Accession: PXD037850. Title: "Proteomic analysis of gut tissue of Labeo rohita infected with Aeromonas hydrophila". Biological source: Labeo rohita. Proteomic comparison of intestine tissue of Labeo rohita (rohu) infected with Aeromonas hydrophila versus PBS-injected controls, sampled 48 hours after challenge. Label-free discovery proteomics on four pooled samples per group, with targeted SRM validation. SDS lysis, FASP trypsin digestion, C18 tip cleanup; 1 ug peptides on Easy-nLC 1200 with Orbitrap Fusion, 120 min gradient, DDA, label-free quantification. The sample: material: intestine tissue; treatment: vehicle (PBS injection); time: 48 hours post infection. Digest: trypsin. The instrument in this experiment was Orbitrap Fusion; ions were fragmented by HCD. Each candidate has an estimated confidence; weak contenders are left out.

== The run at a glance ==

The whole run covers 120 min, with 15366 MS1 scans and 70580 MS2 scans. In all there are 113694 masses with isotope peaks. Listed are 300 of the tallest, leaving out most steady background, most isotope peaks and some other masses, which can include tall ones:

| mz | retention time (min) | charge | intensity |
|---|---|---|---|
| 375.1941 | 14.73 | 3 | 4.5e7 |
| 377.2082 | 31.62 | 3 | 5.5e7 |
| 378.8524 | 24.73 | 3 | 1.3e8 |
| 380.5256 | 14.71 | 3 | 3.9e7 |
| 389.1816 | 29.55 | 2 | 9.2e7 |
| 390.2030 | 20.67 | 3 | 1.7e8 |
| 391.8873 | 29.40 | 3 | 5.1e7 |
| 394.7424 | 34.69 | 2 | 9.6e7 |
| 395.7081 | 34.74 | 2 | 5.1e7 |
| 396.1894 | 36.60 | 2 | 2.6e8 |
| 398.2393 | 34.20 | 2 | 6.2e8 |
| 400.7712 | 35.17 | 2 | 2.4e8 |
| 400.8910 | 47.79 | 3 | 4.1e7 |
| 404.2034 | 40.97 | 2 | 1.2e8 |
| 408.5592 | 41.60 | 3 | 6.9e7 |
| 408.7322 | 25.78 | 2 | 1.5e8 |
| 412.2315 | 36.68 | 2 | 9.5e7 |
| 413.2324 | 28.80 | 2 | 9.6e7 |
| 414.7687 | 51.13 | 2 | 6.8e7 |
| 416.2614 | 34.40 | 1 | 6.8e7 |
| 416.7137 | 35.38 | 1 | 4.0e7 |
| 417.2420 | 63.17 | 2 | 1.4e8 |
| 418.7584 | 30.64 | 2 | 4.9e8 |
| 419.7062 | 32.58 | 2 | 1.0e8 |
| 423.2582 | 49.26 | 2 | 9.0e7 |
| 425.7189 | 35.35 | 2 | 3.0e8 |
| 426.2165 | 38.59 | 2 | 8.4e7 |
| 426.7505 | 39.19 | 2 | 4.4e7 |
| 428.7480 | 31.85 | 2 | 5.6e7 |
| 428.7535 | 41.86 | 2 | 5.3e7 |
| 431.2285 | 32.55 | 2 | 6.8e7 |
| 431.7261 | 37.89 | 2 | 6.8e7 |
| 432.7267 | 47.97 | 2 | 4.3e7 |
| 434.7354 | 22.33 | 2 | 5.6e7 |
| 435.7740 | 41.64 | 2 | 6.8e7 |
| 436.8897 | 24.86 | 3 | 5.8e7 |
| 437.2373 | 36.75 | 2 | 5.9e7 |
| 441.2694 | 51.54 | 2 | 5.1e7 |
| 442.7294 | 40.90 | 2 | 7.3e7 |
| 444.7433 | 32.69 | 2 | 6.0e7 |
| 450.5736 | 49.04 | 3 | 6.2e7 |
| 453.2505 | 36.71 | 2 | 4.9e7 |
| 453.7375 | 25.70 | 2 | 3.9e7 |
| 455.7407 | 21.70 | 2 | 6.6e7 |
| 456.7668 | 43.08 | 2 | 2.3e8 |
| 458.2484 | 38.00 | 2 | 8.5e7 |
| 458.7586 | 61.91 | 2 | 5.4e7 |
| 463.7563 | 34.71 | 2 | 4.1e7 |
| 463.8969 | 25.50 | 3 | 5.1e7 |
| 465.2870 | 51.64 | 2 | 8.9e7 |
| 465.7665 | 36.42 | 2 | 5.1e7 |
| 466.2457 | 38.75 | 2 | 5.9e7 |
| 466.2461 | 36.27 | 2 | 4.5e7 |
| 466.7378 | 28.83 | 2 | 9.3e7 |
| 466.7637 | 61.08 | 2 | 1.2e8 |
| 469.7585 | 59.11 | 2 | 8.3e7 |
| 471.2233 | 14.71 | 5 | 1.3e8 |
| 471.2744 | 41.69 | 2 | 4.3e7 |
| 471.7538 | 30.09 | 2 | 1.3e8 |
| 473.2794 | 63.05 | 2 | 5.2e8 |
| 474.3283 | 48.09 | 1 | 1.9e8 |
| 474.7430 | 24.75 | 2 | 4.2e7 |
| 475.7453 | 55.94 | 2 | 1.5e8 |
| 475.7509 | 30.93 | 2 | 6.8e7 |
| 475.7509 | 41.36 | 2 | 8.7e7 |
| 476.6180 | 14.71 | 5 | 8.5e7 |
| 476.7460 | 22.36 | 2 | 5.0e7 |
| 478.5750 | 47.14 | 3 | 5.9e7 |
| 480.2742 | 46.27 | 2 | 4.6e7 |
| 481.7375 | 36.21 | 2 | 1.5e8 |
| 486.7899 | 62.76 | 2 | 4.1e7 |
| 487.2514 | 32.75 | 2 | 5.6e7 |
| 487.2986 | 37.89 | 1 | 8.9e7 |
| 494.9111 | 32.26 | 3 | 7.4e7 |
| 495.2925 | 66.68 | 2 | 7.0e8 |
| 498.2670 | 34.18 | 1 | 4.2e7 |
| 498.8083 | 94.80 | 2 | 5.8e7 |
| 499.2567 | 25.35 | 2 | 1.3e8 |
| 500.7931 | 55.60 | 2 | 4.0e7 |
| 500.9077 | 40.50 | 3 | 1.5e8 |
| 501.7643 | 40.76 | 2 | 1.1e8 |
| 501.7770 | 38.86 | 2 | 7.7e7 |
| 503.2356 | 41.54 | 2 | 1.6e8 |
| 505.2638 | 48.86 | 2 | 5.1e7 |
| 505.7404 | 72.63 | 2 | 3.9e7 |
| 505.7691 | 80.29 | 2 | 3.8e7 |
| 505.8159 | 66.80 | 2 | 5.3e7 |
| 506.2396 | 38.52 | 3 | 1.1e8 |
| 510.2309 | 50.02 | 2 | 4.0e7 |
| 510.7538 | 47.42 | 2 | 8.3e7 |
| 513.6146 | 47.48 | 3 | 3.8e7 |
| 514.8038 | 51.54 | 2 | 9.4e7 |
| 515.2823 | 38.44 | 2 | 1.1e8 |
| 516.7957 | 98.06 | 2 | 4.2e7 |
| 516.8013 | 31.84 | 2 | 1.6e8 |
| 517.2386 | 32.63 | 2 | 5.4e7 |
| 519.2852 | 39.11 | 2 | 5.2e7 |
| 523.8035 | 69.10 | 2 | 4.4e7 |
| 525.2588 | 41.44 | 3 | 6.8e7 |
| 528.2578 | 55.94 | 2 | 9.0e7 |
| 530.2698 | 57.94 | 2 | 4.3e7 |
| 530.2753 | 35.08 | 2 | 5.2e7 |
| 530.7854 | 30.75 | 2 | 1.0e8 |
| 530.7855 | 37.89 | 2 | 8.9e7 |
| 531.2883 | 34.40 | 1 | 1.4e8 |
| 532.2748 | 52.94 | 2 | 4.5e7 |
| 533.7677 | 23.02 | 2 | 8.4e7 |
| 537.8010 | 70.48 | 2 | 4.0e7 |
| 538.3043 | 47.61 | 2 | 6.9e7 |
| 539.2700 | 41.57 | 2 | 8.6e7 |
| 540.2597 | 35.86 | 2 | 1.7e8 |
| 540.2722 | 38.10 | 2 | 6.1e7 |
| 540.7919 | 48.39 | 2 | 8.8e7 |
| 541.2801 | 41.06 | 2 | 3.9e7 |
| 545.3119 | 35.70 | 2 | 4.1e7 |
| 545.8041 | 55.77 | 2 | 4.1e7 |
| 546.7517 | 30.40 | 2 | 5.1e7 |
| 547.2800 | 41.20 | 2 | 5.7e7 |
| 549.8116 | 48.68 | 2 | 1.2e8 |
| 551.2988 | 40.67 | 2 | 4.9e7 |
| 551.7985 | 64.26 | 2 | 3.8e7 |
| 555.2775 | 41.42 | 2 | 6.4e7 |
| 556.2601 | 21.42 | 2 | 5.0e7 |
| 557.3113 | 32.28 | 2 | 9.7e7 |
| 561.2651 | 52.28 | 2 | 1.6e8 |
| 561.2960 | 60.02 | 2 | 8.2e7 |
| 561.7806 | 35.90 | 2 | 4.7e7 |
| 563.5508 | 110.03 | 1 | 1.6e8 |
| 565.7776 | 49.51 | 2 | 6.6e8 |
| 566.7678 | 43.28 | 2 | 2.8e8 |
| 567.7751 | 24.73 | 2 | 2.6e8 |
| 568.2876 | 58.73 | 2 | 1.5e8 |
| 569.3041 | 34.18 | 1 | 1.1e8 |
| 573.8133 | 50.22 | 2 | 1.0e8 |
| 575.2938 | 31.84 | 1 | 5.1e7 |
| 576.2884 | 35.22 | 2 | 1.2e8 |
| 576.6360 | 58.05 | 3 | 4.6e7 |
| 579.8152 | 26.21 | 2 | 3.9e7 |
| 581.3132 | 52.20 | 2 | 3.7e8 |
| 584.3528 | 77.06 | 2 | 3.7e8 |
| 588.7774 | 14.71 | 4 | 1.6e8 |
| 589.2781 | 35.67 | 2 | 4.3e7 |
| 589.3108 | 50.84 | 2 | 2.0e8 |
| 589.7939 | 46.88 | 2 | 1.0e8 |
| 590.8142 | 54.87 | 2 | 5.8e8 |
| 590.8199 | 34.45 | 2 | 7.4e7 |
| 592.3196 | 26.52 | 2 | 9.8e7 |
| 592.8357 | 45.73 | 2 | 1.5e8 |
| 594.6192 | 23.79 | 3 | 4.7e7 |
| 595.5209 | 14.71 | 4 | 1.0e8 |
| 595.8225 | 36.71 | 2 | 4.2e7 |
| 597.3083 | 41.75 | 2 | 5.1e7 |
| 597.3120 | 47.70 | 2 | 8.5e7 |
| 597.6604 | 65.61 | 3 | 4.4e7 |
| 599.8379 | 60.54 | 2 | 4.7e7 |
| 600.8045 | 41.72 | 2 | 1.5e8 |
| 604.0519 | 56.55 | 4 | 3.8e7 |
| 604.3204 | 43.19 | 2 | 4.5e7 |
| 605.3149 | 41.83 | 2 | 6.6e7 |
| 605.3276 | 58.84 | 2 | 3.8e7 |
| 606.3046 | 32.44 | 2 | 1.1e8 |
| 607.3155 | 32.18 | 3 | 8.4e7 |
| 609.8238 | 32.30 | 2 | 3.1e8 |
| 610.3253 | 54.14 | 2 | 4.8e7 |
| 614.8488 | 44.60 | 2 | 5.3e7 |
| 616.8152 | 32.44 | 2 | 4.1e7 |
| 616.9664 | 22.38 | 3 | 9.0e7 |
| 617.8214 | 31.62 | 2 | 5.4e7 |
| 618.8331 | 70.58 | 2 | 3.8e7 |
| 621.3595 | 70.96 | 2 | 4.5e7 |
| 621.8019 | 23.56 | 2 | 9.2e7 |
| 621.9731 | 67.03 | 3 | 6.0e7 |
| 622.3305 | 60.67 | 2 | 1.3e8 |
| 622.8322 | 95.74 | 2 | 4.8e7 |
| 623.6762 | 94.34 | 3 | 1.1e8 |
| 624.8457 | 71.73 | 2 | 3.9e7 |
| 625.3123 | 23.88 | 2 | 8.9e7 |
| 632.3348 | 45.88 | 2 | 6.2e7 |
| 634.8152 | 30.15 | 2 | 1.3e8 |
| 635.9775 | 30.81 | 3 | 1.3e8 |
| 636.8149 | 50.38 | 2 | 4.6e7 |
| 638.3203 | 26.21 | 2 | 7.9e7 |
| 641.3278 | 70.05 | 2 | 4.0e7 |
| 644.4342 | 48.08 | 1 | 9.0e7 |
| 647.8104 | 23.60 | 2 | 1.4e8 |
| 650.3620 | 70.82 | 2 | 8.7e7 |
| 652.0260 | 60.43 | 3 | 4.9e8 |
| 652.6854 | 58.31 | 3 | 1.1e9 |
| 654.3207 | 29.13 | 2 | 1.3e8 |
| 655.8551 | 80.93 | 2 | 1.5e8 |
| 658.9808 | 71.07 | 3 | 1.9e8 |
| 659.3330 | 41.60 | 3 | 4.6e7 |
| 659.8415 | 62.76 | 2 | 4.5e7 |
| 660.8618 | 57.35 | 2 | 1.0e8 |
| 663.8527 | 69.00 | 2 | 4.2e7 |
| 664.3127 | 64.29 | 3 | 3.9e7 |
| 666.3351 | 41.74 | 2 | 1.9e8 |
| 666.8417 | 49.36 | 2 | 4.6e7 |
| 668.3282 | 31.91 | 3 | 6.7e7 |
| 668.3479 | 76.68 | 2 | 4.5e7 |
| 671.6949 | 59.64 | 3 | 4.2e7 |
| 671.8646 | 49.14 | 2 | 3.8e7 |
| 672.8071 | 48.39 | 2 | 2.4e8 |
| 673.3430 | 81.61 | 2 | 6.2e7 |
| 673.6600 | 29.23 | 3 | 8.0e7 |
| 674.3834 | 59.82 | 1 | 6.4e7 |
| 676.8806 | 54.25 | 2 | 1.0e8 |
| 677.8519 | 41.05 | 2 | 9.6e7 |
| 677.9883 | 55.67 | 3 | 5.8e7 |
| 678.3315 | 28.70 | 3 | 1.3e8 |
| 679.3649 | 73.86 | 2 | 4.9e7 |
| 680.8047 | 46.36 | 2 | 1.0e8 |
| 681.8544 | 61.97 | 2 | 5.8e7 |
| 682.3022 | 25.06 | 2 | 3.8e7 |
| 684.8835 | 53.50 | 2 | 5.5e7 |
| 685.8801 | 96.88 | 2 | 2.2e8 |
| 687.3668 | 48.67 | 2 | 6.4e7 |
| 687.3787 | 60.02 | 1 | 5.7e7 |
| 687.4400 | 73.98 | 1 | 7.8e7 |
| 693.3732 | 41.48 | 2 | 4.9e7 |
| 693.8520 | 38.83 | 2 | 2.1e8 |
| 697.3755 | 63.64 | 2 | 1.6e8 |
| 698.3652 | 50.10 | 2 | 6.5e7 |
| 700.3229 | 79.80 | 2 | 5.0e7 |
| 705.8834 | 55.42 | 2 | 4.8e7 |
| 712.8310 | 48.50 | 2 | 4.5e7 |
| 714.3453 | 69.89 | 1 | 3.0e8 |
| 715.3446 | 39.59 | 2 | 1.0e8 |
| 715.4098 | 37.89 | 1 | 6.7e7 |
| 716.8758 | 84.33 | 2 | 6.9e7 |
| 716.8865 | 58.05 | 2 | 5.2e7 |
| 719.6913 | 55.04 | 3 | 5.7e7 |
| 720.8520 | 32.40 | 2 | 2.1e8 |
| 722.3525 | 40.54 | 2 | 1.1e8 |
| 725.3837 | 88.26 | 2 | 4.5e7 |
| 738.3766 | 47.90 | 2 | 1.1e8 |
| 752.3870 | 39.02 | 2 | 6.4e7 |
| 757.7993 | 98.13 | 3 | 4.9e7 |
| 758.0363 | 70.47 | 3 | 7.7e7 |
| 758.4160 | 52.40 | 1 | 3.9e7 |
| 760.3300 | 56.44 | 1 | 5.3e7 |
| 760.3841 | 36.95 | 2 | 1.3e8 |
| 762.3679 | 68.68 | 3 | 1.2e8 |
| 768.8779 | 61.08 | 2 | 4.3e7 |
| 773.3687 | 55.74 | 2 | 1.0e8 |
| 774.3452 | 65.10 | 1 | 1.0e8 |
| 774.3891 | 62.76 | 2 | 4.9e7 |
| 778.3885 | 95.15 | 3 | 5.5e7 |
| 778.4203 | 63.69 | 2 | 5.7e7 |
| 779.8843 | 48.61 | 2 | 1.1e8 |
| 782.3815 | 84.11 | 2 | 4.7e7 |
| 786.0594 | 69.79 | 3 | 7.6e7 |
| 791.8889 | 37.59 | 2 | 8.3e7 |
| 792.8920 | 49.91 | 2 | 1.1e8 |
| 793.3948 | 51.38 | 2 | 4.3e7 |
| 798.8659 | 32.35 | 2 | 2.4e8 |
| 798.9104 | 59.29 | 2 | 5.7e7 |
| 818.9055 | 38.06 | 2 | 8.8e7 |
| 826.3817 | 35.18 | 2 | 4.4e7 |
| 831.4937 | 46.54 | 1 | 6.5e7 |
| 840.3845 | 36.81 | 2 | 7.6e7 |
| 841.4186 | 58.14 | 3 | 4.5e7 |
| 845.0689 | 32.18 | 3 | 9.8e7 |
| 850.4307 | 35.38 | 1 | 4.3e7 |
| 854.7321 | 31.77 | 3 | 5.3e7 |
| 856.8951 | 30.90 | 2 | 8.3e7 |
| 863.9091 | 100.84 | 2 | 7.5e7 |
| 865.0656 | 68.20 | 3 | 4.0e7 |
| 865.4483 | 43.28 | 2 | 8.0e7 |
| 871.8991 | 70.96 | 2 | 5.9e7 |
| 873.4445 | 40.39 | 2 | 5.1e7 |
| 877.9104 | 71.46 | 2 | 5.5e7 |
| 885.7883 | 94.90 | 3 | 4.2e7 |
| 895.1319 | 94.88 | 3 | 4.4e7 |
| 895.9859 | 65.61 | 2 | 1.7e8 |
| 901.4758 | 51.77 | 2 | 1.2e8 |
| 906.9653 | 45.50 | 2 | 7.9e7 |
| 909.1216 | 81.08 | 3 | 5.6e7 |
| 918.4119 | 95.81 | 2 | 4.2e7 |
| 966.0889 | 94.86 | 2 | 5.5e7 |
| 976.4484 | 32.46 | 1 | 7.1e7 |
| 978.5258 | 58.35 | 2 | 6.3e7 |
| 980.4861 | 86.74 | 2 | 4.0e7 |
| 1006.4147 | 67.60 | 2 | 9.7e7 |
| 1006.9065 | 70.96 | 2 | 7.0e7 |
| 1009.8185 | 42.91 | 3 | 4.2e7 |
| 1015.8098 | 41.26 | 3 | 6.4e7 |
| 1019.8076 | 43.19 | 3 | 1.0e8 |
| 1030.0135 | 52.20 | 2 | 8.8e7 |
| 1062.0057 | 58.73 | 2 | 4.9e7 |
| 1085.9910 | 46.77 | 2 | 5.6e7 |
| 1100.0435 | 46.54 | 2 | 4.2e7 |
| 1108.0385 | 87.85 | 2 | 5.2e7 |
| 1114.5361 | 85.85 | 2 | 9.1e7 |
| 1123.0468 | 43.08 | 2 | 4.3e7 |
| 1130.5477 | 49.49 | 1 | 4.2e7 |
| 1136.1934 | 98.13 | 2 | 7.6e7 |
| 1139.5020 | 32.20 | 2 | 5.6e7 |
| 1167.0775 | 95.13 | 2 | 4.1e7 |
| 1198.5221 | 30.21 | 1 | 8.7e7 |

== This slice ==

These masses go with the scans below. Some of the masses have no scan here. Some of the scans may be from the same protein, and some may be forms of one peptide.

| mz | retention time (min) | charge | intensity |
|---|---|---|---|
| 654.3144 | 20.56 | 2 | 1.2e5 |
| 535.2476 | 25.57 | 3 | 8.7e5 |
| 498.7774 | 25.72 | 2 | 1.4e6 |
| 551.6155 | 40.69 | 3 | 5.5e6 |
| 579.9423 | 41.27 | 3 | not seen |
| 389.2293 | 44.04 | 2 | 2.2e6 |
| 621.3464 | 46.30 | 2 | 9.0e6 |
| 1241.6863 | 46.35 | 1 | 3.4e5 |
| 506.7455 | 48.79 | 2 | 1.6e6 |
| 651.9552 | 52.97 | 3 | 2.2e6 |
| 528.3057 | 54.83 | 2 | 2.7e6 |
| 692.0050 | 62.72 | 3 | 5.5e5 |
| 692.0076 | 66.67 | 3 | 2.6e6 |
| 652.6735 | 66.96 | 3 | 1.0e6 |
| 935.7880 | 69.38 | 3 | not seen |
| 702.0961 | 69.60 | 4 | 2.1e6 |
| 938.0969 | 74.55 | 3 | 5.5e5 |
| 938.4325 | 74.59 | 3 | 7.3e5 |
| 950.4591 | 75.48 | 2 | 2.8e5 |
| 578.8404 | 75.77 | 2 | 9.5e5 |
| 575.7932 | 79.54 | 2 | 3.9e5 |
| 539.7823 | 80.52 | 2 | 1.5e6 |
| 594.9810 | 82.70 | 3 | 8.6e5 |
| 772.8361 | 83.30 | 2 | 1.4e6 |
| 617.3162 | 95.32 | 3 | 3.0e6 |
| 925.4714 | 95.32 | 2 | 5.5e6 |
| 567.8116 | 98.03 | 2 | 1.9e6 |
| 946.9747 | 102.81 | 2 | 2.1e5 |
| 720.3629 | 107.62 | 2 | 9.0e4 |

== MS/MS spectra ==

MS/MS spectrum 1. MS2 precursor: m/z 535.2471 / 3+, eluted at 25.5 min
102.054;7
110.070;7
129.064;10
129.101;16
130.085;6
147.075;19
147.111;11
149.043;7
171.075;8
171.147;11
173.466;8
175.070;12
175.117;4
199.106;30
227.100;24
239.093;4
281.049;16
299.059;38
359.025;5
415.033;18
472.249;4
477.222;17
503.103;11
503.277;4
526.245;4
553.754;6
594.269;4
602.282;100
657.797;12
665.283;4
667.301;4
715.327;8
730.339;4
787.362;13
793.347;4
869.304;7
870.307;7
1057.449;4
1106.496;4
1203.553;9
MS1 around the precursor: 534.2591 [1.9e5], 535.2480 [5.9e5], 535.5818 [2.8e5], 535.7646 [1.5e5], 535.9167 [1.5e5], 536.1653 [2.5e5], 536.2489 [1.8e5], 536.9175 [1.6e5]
Interpretation: SSPEPGC[+57.0215]EEKDQIK (90%)
Source protein: NLR family CARD domain-containing protein 3 (H4Q32_028392, A0ABQ8LAQ5)
Peak assignments:
102.054  imm E
129.101  y1-H2O
130.085  y1-NH3
147.075  a2
147.111  y1
175.070  b2
477.222  y12+++
503.277  y4
553.754  y9++
602.282  y10++
657.797  y11-H2O++
715.327  y12++
1106.496  y9
1203.553  y10

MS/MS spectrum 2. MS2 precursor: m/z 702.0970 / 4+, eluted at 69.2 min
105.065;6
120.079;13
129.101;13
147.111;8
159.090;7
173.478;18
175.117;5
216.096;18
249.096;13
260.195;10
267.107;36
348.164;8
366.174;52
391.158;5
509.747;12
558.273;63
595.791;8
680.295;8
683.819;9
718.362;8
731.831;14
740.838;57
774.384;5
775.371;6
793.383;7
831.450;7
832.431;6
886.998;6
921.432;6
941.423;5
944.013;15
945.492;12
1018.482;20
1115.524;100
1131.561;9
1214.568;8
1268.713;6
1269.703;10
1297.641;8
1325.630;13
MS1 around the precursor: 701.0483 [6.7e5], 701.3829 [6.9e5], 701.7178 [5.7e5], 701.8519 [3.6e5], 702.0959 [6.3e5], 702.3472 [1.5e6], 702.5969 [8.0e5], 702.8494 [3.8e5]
Interpretation: EHVPEDFRPTTGNPLPPQIFNEDR (90%)
Source protein: SH3 domain-binding glutamic acid-rich-like protein (ROHU_011789, A0A498LJ34)
Peak assignments:
120.079  imm F
175.117  y1
249.096  b2-H2O
267.107  b2
348.164  b3-H2O
366.174  b3
391.158  internal FNE
509.747  y8++
558.273  y9++
680.295  y5
683.819  b12++
731.831  b13-H2O++
740.838  b13++
775.371  y6-H2O
793.383  y6
921.432  y7
1018.482  y8

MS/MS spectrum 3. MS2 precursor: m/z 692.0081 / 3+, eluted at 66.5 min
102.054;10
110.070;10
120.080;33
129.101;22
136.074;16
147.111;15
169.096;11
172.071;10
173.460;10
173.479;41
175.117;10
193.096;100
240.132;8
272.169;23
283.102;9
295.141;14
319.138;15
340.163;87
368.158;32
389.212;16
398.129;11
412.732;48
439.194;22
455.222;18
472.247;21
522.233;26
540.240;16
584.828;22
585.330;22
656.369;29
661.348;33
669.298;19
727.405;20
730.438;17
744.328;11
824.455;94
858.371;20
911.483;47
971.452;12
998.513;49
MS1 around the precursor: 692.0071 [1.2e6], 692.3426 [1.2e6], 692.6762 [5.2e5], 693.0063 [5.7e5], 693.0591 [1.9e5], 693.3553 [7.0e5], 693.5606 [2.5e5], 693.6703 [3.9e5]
Interpretation: no reliable match

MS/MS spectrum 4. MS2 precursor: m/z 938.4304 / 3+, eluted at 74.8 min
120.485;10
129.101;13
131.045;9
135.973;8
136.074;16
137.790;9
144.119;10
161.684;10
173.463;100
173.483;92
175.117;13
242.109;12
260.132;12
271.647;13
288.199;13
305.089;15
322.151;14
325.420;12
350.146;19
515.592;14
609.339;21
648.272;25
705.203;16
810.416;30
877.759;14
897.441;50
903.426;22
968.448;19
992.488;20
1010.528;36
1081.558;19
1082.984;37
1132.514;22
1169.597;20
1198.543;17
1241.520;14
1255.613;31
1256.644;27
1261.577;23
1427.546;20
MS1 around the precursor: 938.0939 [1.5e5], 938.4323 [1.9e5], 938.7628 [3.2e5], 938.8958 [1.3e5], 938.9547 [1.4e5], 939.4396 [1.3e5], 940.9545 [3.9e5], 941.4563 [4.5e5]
Interpretation: LSGC[+57.0215]MVTEEGC[+57.0215]GYLSSALSSNPSHLR via the M+1 peak (90%)
Source protein: NLR family CARD domain-containing protein 3 (H4Q32_028392, A0ABQ8LAQ5)
Peak assignments:
136.074  imm Y
175.117  y1
288.199  y2
305.089  internal SGC[+57.0215]
609.339  y5
648.272  b6
810.416  y7
897.441  y8
903.426  y17++
1010.528  y9
1081.558  y10
1082.984  y20++
1132.514  y21++
1255.613  y12

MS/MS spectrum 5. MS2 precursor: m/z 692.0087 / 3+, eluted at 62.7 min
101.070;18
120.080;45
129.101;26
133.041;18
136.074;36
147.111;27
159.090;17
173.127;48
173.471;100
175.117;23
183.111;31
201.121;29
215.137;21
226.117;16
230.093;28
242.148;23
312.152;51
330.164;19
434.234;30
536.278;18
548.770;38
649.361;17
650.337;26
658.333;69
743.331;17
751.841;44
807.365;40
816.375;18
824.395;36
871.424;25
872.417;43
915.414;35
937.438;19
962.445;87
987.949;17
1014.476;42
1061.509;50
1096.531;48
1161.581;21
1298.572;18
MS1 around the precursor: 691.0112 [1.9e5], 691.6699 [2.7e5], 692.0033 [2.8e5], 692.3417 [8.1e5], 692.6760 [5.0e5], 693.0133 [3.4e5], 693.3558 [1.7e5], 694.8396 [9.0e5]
Interpretation: VTEIQGFSDPQKEEYFR via the M+1 peak (85%)
Source protein: a variant or close relative of NLR family CARD domain-containing protein 3 (H4Q32_028392, A0ABQ8LAQ5)
Peak assignments:
101.070  imm Q
120.080  imm F
136.074  imm Y
173.127  a2
175.117  y1
183.111  b2-H2O
201.121  b2
226.117  internal PQ
242.148  internal IQ
312.152  b3-H2O
330.164  b3
548.770  y8++
743.331  y5
751.841  y12++
807.365  y13-NH3++
871.424  y6
872.417  y14++
1096.531  y8

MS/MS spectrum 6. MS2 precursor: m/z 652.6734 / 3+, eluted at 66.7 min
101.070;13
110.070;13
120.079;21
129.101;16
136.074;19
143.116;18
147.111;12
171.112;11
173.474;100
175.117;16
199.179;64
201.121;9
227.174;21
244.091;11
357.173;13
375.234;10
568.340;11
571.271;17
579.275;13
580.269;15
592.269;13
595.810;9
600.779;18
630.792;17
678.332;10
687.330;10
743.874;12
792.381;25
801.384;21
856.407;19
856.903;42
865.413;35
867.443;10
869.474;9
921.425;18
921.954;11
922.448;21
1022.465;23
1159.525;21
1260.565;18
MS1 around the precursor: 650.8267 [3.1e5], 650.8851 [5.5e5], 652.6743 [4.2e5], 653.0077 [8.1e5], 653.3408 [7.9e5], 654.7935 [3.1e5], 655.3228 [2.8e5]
Interpretation: LLQDLLTHTENSSESIR (99%)
Source protein: NLR family CARD domain-containing protein 3 (H4Q32_028392, A0ABQ8LAQ5)
Peak assignments:
101.070  imm Q
110.070  imm H
175.117  y1
199.179  a2
201.121  internal SI
227.174  b2
244.091  internal QD
357.173  internal LQD
375.234  y3
580.269  y10++
630.792  y11++
678.332  y6
687.330  y12++
743.874  y13++
792.381  y7
801.384  y14++
856.407  y15-H2O++
856.903  y15-NH3++
865.413  y15++
921.425  y8
921.954  y16++
922.448  y16++ 13C
1022.465  y9
1159.525  y10
1260.565  y11

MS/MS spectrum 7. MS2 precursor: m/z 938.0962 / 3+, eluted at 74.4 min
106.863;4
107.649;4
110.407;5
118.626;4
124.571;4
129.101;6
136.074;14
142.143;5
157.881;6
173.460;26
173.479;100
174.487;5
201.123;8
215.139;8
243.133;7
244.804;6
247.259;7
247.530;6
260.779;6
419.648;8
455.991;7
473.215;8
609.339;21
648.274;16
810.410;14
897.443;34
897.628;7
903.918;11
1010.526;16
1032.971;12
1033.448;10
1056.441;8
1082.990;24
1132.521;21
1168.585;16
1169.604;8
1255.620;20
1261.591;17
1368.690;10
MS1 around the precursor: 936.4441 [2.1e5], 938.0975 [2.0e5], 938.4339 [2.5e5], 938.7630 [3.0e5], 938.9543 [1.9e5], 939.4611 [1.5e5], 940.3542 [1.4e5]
Interpretation: LSGC[+57.0215]MVTEEGC[+57.0215]GYLSSALSSNPSHLR (90%)
Source protein: NLR family CARD domain-containing protein 3 (H4Q32_028392, A0ABQ8LAQ5)
Peak assignments:
136.074  imm Y
201.123  b2
609.339  y5
648.274  b6
810.410  y7
897.443  y8
1010.526  y9
1082.990  y20++
1132.521  y21++
1168.585  y11
1255.620  y12
1368.690  y13

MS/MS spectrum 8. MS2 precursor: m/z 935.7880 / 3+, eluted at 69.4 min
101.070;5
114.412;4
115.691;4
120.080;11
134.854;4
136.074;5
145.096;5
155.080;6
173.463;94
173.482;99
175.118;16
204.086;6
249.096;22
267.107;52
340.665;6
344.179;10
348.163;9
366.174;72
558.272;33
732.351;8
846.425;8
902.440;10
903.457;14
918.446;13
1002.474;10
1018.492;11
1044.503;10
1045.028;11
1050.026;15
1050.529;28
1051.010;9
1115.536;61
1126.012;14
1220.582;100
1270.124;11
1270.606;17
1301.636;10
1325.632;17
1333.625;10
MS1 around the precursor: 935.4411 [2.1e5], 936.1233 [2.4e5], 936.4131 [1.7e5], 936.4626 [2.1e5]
The same neutral mass as scan 2, in a different charge state and at about the same time. Recurring here: scan 2's b2, b3, y1, y8 and y9++.
Interpretation: EHVPEDFRPTTGNPLPPQIFNEDR (90%)
Source protein: SH3 domain-binding glutamic acid-rich-like protein (ROHU_011789, A0A498LJ34)
Peak assignments:
101.070  imm Q
120.080  imm F
175.118  y1
249.096  b2-H2O
267.107  b2
348.163  b3-H2O
366.174  b3
558.272  y9++
1018.492  y8
1050.026  y18++
1050.529  y18++ 13C
1115.536  y9
1220.582  y21++
1270.124  y22++

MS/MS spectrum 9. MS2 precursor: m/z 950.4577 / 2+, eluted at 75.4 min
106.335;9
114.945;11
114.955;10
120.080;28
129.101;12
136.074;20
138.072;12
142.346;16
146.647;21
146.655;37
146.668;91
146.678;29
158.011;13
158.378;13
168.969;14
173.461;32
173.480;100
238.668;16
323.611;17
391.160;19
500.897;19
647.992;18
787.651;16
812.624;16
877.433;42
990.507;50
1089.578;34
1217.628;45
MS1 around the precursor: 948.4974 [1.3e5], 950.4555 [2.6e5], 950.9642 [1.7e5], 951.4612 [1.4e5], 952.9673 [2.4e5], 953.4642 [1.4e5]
Interpretation: FENYEQVLSQESLTGR (90%)
Source protein: NLR family CARD domain-containing protein 3 (H4Q32_028392, A0ABQ8LAQ5)
Peak assignments:
120.080  imm F
136.074  imm Y
391.160  b3
877.433  y8
990.507  y9
1089.578  y10
1217.628  y11

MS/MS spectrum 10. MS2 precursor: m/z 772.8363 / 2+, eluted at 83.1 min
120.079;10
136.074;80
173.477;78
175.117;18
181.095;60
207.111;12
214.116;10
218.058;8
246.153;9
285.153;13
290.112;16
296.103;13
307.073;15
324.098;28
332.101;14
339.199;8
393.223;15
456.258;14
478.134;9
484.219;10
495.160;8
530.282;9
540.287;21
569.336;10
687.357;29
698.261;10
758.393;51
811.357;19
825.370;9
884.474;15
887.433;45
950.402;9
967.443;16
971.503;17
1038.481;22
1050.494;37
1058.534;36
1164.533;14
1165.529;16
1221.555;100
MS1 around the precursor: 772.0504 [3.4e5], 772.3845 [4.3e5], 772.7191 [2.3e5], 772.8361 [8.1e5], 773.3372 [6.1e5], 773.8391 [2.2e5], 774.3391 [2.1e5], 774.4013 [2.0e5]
Interpretation: YC[+57.0215]GNYEAFFFAR (99%)
Source protein: SH3 domain-binding glutamic acid-rich-like protein (ROHU_011789, A0A498LJ34)
Peak assignments:
120.079  imm F
136.074  imm Y
175.117  y1
218.058  internal C[+57.0215]G
246.153  y2
296.103  a2
324.098  b2
332.101  internal C[+57.0215]GN
393.223  y3
478.134  b4-NH3
495.160  b4
540.287  y4
687.357  y5
758.393  y6
887.433  y7
1050.494  y8
1164.533  y9
1165.529  y9 13C
1221.555  y10

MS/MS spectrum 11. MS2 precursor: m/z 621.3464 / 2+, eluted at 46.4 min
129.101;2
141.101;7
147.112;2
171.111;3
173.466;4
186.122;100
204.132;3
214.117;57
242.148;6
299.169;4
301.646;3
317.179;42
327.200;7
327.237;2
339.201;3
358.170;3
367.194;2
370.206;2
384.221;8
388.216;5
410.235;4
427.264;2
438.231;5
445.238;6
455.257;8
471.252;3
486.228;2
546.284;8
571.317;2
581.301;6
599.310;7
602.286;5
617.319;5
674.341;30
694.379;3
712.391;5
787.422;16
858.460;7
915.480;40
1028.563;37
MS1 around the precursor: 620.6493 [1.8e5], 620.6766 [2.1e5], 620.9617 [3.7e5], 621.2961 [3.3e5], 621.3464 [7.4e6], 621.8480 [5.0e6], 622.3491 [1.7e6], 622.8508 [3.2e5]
Interpretation: KTPGSSSQPPKK (90%)
Source protein: Transmembrane protein 131-like (ROHU_029654, A0A498LV11)
Peak assignments:
129.101  y1-H2O
147.112  y1
327.200  b3
367.194  b4-NH3
384.221  b4
471.252  b5
858.460  y8
915.480  y9

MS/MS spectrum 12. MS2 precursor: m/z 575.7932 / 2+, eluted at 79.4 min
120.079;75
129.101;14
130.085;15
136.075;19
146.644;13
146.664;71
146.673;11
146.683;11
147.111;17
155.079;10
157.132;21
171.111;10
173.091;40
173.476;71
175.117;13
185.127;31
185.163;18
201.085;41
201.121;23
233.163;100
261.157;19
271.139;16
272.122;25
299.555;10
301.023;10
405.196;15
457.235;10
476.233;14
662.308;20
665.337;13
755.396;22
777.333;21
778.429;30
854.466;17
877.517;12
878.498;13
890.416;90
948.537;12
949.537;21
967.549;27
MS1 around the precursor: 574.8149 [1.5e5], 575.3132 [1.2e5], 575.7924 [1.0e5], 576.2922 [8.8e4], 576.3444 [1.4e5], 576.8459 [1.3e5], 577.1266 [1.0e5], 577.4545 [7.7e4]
Interpretation: FILDWAEEK (99%)
Source protein: a variant or close relative of NLR family CARD domain-containing protein 3 (H4Q32_028392, A0ABQ8LAQ5)
Peak assignments:
120.079  imm F
129.101  y1-H2O
130.085  y1-NH3
147.111  y1
233.163  a2
261.157  b2
405.196  y3
476.233  y4
662.308  y5
777.333  y6
890.416  y7

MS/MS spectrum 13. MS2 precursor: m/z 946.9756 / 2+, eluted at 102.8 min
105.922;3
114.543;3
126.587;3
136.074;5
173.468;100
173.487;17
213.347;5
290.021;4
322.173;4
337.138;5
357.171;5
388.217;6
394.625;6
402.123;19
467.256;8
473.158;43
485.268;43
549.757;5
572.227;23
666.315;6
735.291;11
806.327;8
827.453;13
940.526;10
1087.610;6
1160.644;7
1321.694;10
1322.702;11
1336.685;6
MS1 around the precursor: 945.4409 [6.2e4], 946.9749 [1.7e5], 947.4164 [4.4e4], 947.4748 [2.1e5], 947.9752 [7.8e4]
Interpretation: [+43.0058]-EDNAVYAFLGLTAPPGSK (40%)
Source protein: SH3 domain-binding glutamic acid-rich-like protein (ROHU_011789, A0A498LJ34), if the peptide is right
Peak assignments:
136.074  imm Y
388.217  y4
402.123  b3
467.256  y5-H2O
473.158  b4
485.268  y5
572.227  b5
735.291  b6
806.327  b7
827.453  y9
1087.610  y11
1321.694  y13
1322.702  y13 13C

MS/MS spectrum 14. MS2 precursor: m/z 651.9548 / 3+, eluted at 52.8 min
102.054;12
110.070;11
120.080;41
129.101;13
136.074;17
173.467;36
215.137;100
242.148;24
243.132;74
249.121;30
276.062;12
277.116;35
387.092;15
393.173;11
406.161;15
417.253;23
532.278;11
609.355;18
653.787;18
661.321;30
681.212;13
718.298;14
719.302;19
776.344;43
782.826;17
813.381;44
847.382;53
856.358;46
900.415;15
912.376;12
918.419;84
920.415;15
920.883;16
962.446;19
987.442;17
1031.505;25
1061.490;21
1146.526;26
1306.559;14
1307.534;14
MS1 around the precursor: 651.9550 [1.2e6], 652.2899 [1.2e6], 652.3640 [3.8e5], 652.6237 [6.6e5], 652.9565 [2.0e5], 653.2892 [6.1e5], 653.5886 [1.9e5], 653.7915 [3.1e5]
Interpretation: IEFEEC[+57.0215]DIAADEDNRK (99%)
Source protein: SH3 domain-binding glutamic acid-rich-like protein (ROHU_011789, A0A498LJ34)
Peak assignments:
102.054  imm E
120.080  imm F
129.101  y1-H2O
215.137  a2
243.132  b2
249.121  internal EF-CO
276.062  internal C[+57.0215]D
277.116  internal EF
406.161  internal EFE
417.253  y3
532.278  y4
653.787  y11++
661.321  y5
718.298  y12++
776.344  y6
782.826  y13++
847.382  y7
856.358  y14++
900.415  y8-H2O
912.376  y15-NH3++
918.419  y8
920.883  y15++
1031.505  y9
1146.526  y10
1306.559  y11

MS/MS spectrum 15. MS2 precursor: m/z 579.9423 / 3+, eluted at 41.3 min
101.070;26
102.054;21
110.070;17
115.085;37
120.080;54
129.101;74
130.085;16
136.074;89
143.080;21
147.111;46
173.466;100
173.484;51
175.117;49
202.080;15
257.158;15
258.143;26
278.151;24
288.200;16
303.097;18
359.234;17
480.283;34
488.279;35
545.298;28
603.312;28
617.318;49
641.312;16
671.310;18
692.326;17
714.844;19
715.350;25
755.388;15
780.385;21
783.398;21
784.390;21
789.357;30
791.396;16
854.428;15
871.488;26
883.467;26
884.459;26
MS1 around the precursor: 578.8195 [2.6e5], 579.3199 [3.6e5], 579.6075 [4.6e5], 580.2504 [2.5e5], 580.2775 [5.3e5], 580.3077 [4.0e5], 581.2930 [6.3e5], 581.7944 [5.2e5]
Interpretation: AAQEDKAENYEEALR via the M+1 peak (99%)
Source protein: vesicle-fusing ATPase (ROHU_019717, A0A498N0L6)
Peak assignments:
101.070  imm Q
102.054  imm E
115.085  a2
136.074  imm Y
143.080  b2
175.117  y1
288.200  y2
359.234  y3
488.279  y4
617.318  y5
780.385  y6
789.357  y13-NH3++

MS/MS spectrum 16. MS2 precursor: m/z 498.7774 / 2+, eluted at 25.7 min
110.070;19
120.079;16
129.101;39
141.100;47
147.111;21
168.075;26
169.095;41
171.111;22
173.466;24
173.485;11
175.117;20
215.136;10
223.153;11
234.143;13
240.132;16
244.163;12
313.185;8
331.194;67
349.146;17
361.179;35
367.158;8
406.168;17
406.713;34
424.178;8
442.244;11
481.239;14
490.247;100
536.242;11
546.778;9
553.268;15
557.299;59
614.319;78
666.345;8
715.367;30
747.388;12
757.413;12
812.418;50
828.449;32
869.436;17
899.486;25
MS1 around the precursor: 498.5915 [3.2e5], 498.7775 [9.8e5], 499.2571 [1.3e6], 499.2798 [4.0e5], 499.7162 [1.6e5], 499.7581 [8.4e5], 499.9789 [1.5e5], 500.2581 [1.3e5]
Interpretation: PAAANQIPSK (99%)
Source protein: a variant or close relative of NLR family CARD domain-containing protein 3 (H4Q32_028392, A0ABQ8LAQ5)
Peak assignments:
129.101  y1-H2O
141.100  a2
147.111  y1
169.095  b2
234.143  y2
240.132  b3
313.185  y3-H2O
331.194  y3
536.242  b6-NH3
553.268  b6
666.345  b7
757.413  y7
828.449  y8
899.486  y9

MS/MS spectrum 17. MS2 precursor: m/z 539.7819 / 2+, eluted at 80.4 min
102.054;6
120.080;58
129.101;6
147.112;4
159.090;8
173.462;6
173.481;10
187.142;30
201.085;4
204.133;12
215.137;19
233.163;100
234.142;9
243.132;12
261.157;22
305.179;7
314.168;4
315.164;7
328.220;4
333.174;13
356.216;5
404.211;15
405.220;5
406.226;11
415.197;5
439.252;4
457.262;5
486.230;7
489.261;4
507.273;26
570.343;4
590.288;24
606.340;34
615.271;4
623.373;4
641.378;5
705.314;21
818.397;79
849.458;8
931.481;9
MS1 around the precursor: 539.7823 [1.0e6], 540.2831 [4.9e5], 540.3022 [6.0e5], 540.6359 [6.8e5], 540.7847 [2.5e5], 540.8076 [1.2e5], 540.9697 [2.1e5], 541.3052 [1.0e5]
Interpretation: FILDWAEGK (99%)
Source protein: NLR family CARD domain-containing protein 3 (H4Q32_028392, A0ABQ8LAQ5)
Peak assignments:
102.054  imm E
120.080  imm F
129.101  y1-H2O
147.112  y1
159.090  imm W
201.085  internal AE
204.133  y2
233.163  a2
261.157  b2
315.164  y3-H2O
333.174  y3
404.211  y4
415.197  internal LDW
486.230  internal LDWA
489.261  b4
590.288  y5
705.314  y6
818.397  y7
931.481  y8
Apparently also in the isolation window: TLLELAEGSVVTTASK/3 at m/z 540.30, with b2 215.137, y2 234.142, y3 305.179, b3 328.220, y4 406.226, b4 457.262, y5 507.273, b5 570.343, y6 606.340, b6 641.378, y9 849.458

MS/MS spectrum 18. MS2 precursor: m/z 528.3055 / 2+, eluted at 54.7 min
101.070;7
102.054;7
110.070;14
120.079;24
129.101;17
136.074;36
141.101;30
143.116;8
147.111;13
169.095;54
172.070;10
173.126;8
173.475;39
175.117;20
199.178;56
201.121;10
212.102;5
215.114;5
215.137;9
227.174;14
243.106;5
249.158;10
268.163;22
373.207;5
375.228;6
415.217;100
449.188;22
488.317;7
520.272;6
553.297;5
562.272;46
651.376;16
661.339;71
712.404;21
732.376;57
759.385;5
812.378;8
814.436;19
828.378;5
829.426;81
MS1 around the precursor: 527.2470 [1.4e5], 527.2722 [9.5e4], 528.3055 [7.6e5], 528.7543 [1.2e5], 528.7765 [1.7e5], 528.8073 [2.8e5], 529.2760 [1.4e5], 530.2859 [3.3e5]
Interpretation: LIPAVINC[+57.0215]R (60%); LLPAVINC[+57.0215]R (25%); LIPAVLNC[+57.0215]R (10%)
Mass alone cannot separate the I and L versions.
Source protein: NLR family CARD domain-containing protein 3 (H4Q32_028392, A0ABQ8LAQ5)
Peak assignments for the leading candidate:
141.101  internal PA-CO
169.095  internal PA
175.117  y1
199.178  a2
227.174  b2
268.163  internal PAV
415.217  y7++
449.188  y3
562.272  y4
661.339  y5
732.376  y6
829.426  y7

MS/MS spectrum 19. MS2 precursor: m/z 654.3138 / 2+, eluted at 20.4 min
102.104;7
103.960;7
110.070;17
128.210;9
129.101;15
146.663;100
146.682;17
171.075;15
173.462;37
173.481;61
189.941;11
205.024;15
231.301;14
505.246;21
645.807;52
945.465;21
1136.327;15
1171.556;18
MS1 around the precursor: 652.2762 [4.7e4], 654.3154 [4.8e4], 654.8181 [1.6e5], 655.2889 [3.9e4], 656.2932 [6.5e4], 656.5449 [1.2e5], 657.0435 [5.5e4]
Interpretation: no reliable match

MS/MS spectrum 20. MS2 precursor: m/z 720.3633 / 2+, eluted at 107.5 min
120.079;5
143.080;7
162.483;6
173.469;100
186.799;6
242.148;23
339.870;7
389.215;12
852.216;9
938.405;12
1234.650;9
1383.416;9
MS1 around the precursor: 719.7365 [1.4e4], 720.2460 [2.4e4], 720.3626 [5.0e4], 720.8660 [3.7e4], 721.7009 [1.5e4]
Interpretation: [+43.0058]-VVFIFDGLDESR (35%)
Source protein: NLR family CARD domain-containing protein 3 (H4Q32_028392, A0ABQ8LAQ5), if the peptide is right
Peak assignments:
120.079  imm F
143.080  b1
242.148  b2
389.215  b3
938.405  y8

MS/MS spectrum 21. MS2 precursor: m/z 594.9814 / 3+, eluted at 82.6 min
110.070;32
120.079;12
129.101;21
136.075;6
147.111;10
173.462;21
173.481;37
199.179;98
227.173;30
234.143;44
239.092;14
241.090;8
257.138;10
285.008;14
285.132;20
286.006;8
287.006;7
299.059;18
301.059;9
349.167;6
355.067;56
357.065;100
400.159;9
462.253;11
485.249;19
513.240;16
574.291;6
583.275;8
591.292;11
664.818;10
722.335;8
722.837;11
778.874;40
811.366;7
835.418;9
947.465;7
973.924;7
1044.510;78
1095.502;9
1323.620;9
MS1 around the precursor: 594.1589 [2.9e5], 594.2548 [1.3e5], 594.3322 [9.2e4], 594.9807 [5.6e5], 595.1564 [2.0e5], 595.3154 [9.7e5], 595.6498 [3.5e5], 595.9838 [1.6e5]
Interpretation: LLLDFHPELQDLDSK (85%); LLLDFHPEIQDLDSK (15%)
Mass alone cannot separate the I and L versions.
Source protein: NLR family CARD domain-containing protein 3 (H4Q32_028392, A0ABQ8LAQ5)
Peak assignments for the leading candidate:
110.070  imm H
120.079  imm F
129.101  y1-H2O
147.111  y1
199.179  a2
227.173  b2
234.143  y2
257.138  internal FH-CO
285.132  internal FH
349.167  y3
400.159  internal DFH
462.253  y4
513.240  internal LDFH
591.292  y10++
664.818  y11++
722.335  y12++
722.837  y12++ 13C
778.874  y13++
835.418  y14++
947.465  y8
1044.510  y9

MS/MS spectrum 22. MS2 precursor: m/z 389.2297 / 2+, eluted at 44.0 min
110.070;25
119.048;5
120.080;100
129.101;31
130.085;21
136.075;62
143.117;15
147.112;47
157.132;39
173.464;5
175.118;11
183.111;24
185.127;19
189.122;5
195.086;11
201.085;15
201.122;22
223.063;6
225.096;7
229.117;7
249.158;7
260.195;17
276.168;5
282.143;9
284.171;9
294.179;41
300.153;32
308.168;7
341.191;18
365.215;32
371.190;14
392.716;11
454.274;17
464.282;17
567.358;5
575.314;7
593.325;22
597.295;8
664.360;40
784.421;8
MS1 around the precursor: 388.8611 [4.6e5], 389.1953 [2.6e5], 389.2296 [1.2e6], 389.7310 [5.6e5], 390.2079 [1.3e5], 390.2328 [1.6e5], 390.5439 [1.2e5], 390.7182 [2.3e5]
Interpretation: LAEVAFK (85%); IAEVAFK (15%)
Mass alone cannot separate the I and L versions.
Source protein: a variant or close relative of NLR family CARD domain-containing protein 3 (H4Q32_028392, A0ABQ8LAQ5)
Peak assignments for the leading candidate:
120.080  imm F
129.101  y1-H2O
130.085  y1-NH3
147.112  y1
157.132  a2
185.127  b2
201.085  internal AE
201.122  internal EV-CO
229.117  internal EV
276.168  y2-H2O
282.143  internal AEV-H2O
294.179  y2
300.153  internal AEV
365.215  y3
371.190  internal AEVA
464.282  y4
575.314  y5-H2O
593.325  y5
664.360  y6

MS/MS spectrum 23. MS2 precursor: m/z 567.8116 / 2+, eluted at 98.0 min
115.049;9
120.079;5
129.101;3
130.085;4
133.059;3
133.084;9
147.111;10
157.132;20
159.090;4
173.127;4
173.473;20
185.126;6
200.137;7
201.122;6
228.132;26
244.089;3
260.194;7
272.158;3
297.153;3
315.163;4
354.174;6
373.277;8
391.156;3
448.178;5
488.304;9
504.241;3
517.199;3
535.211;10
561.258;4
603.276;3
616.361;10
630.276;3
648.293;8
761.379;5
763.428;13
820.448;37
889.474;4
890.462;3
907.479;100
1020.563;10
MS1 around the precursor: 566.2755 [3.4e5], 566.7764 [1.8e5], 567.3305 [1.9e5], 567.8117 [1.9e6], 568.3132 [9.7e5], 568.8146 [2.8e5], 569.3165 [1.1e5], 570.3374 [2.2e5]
Interpretation: NFASVENLLK (99%)
Source protein: NLR family CARD domain-containing protein 3 (H4Q32_028392, A0ABQ8LAQ5)
Peak assignments:
120.079  imm F
129.101  y1-H2O
130.085  y1-NH3
147.111  y1
260.194  y2
373.277  y3
616.361  y5
630.276  b6-H2O
648.293  b6
1020.563  y9

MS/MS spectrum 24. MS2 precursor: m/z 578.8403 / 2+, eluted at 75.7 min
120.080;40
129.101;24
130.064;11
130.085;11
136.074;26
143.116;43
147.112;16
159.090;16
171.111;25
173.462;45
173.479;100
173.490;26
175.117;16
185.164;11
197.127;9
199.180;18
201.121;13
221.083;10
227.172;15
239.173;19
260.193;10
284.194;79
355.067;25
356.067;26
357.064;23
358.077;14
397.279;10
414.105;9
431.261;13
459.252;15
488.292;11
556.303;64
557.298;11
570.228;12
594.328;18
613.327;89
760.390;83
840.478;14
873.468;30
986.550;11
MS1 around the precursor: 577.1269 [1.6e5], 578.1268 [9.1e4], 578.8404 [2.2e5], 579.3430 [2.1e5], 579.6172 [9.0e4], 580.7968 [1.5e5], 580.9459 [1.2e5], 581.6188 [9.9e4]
Interpretation: GILLFGPPGTGK (99%)
Source protein: vesicle-fusing ATPase (ROHU_019717, A0A498N0L6)
Peak assignments:
120.080  imm F
129.101  y1-H2O
130.085  y1-NH3
143.116  a2
147.112  y1
171.111  b2
199.180  internal IL-CO
227.172  internal IL
284.194  b3
397.279  b4
431.261  internal LLFG
459.252  y5
556.303  y6
613.327  y7
760.390  y8
873.468  y9
986.550  y10

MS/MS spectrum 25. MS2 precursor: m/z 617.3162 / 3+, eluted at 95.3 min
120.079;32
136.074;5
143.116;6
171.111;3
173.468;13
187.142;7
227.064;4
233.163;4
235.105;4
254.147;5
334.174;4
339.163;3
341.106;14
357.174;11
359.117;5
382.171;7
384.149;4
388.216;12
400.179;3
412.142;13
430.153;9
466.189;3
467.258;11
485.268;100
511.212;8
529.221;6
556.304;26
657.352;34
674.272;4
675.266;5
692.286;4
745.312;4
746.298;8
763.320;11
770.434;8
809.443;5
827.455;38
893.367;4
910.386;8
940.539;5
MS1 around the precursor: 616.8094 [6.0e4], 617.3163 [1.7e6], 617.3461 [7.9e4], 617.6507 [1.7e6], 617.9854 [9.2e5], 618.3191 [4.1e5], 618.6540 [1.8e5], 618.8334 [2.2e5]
Interpretation: EDNAVYAFLGLTAPPGSK (99%)
Source protein: SH3 domain-binding glutamic acid-rich-like protein (ROHU_011789, A0A498LJ34)
Peak assignments:
120.079  imm F
136.074  imm Y
143.116  internal AV-CO
171.111  internal AV
227.064  b2-H2O
235.105  internal YA
334.174  internal AVY
339.163  internal PPGS
341.106  b3-H2O
359.117  b3
382.171  internal YAF
388.216  y4
400.179  internal DNAV
412.142  b4-H2O
430.153  b4
467.258  y5-H2O
485.268  y5
511.212  b5-H2O
529.221  b5
556.304  y6
657.352  y7
674.272  b6-H2O
692.286  b6
745.312  b7-H2O
746.298  b7-NH3
763.320  b7
770.434  y8
809.443  y9-H2O
827.455  y9
893.367  b8-NH3
910.386  b8
940.539  y10

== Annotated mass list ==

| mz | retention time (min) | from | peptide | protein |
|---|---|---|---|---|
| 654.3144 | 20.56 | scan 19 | unlabelled | - |
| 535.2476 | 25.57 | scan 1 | SSPEPGC[+57.0215]EEKDQIK | NLR family CARD domain-containing protein 3 (A0ABQ8LAQ5) |
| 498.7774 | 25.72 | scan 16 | PAAANQIPSK | a variant or close relative of NLR family CARD domain-containing protein 3 (A0ABQ8LAQ5) |
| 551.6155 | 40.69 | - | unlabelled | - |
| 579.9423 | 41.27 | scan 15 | AAQEDKAENYEEALR via the M+1 peak | vesicle-fusing ATPase (A0A498N0L6) |
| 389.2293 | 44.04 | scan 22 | LAEVAFK | a variant or close relative of NLR family CARD domain-containing protein 3 (A0ABQ8LAQ5) |
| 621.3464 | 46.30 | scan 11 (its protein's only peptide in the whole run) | KTPGSSSQPPKK | Transmembrane protein 131-like (A0A498LV11) (rests on one peptide) |
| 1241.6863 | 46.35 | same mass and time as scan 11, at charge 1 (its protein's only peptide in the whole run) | KTPGSSSQPPKK | Transmembrane protein 131-like (A0A498LV11) (rests on one peptide) |
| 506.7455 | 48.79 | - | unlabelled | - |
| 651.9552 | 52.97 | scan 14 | IEFEEC[+57.0215]DIAADEDNRK | SH3 domain-binding glutamic acid-rich-like protein (A0A498LJ34) |
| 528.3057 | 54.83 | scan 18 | LIPAVINC[+57.0215]R (I or L uncertain) | NLR family CARD domain-containing protein 3 (A0ABQ8LAQ5) |
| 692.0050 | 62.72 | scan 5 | VTEIQGFSDPQKEEYFR via the M+1 peak | a variant or close relative of NLR family CARD domain-containing protein 3 (A0ABQ8LAQ5) |
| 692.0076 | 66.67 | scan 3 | unlabelled | - |
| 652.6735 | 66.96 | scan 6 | LLQDLLTHTENSSESIR | NLR family CARD domain-containing protein 3 (A0ABQ8LAQ5) |
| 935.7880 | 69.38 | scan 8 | EHVPEDFRPTTGNPLPPQIFNEDR | SH3 domain-binding glutamic acid-rich-like protein (A0A498LJ34) |
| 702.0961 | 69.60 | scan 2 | EHVPEDFRPTTGNPLPPQIFNEDR | SH3 domain-binding glutamic acid-rich-like protein (A0A498LJ34) |
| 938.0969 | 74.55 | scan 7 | LSGC[+57.0215]MVTEEGC[+57.0215]GYLSSALSSNPSHLR | NLR family CARD domain-containing protein 3 (A0ABQ8LAQ5) |
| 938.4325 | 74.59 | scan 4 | LSGC[+57.0215]MVTEEGC[+57.0215]GYLSSALSSNPSHLR via the M+1 peak | NLR family CARD domain-containing protein 3 (A0ABQ8LAQ5) |
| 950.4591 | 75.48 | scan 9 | FENYEQVLSQESLTGR | NLR family CARD domain-containing protein 3 (A0ABQ8LAQ5) |
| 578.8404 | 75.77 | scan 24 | GILLFGPPGTGK | vesicle-fusing ATPase (A0A498N0L6) |
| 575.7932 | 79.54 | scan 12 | FILDWAEEK | a variant or close relative of NLR family CARD domain-containing protein 3 (A0ABQ8LAQ5) |
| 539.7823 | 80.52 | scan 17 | FILDWAEGK | NLR family CARD domain-containing protein 3 (A0ABQ8LAQ5) |
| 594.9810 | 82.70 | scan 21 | LLLDFHPELQDLDSK | NLR family CARD domain-containing protein 3 (A0ABQ8LAQ5) |
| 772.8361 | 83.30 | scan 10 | YC[+57.0215]GNYEAFFFAR | SH3 domain-binding glutamic acid-rich-like protein (A0A498LJ34) |
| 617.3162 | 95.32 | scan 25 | EDNAVYAFLGLTAPPGSK | SH3 domain-binding glutamic acid-rich-like protein (A0A498LJ34) |
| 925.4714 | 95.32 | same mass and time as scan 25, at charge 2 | EDNAVYAFLGLTAPPGSK | SH3 domain-binding glutamic acid-rich-like protein (A0A498LJ34) |
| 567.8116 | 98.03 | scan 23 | NFASVENLLK | NLR family CARD domain-containing protein 3 (A0ABQ8LAQ5) |
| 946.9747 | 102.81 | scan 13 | [+43.0058]-EDNAVYAFLGLTAPPGSK (only a guess) | SH3 domain-binding glutamic acid-rich-like protein (A0A498LJ34), if the peptide is right |
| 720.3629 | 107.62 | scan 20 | [+43.0058]-VVFIFDGLDESR (only a guess) | NLR family CARD domain-containing protein 3 (A0ABQ8LAQ5), if the peptide is right |

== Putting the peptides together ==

- Scans 1, 4, 5, 6, 7, 9, 12, 16, 17, 18, 21, 22 and 23: 12 peptides of NLR family CARD domain-containing protein 3 (H4Q32_028392, A0ABQ8LAQ5) or of its close relatives. Scan 20 may belong here too.
- Scans 2, 8, 10, 14 and 25: 4 peptides of SH3 domain-binding glutamic acid-rich-like protein (ROHU_011789, A0A498LJ34). These scans cover residues 32-47 and 51-104 of its 116 residues. Scan 13 may belong here too.
- Scans 15 and 24: 2 peptides of vesicle-fusing ATPase (ROHU_019717, A0A498N0L6). These scans cover residues 80-94 and 186-197 of its 461 residues.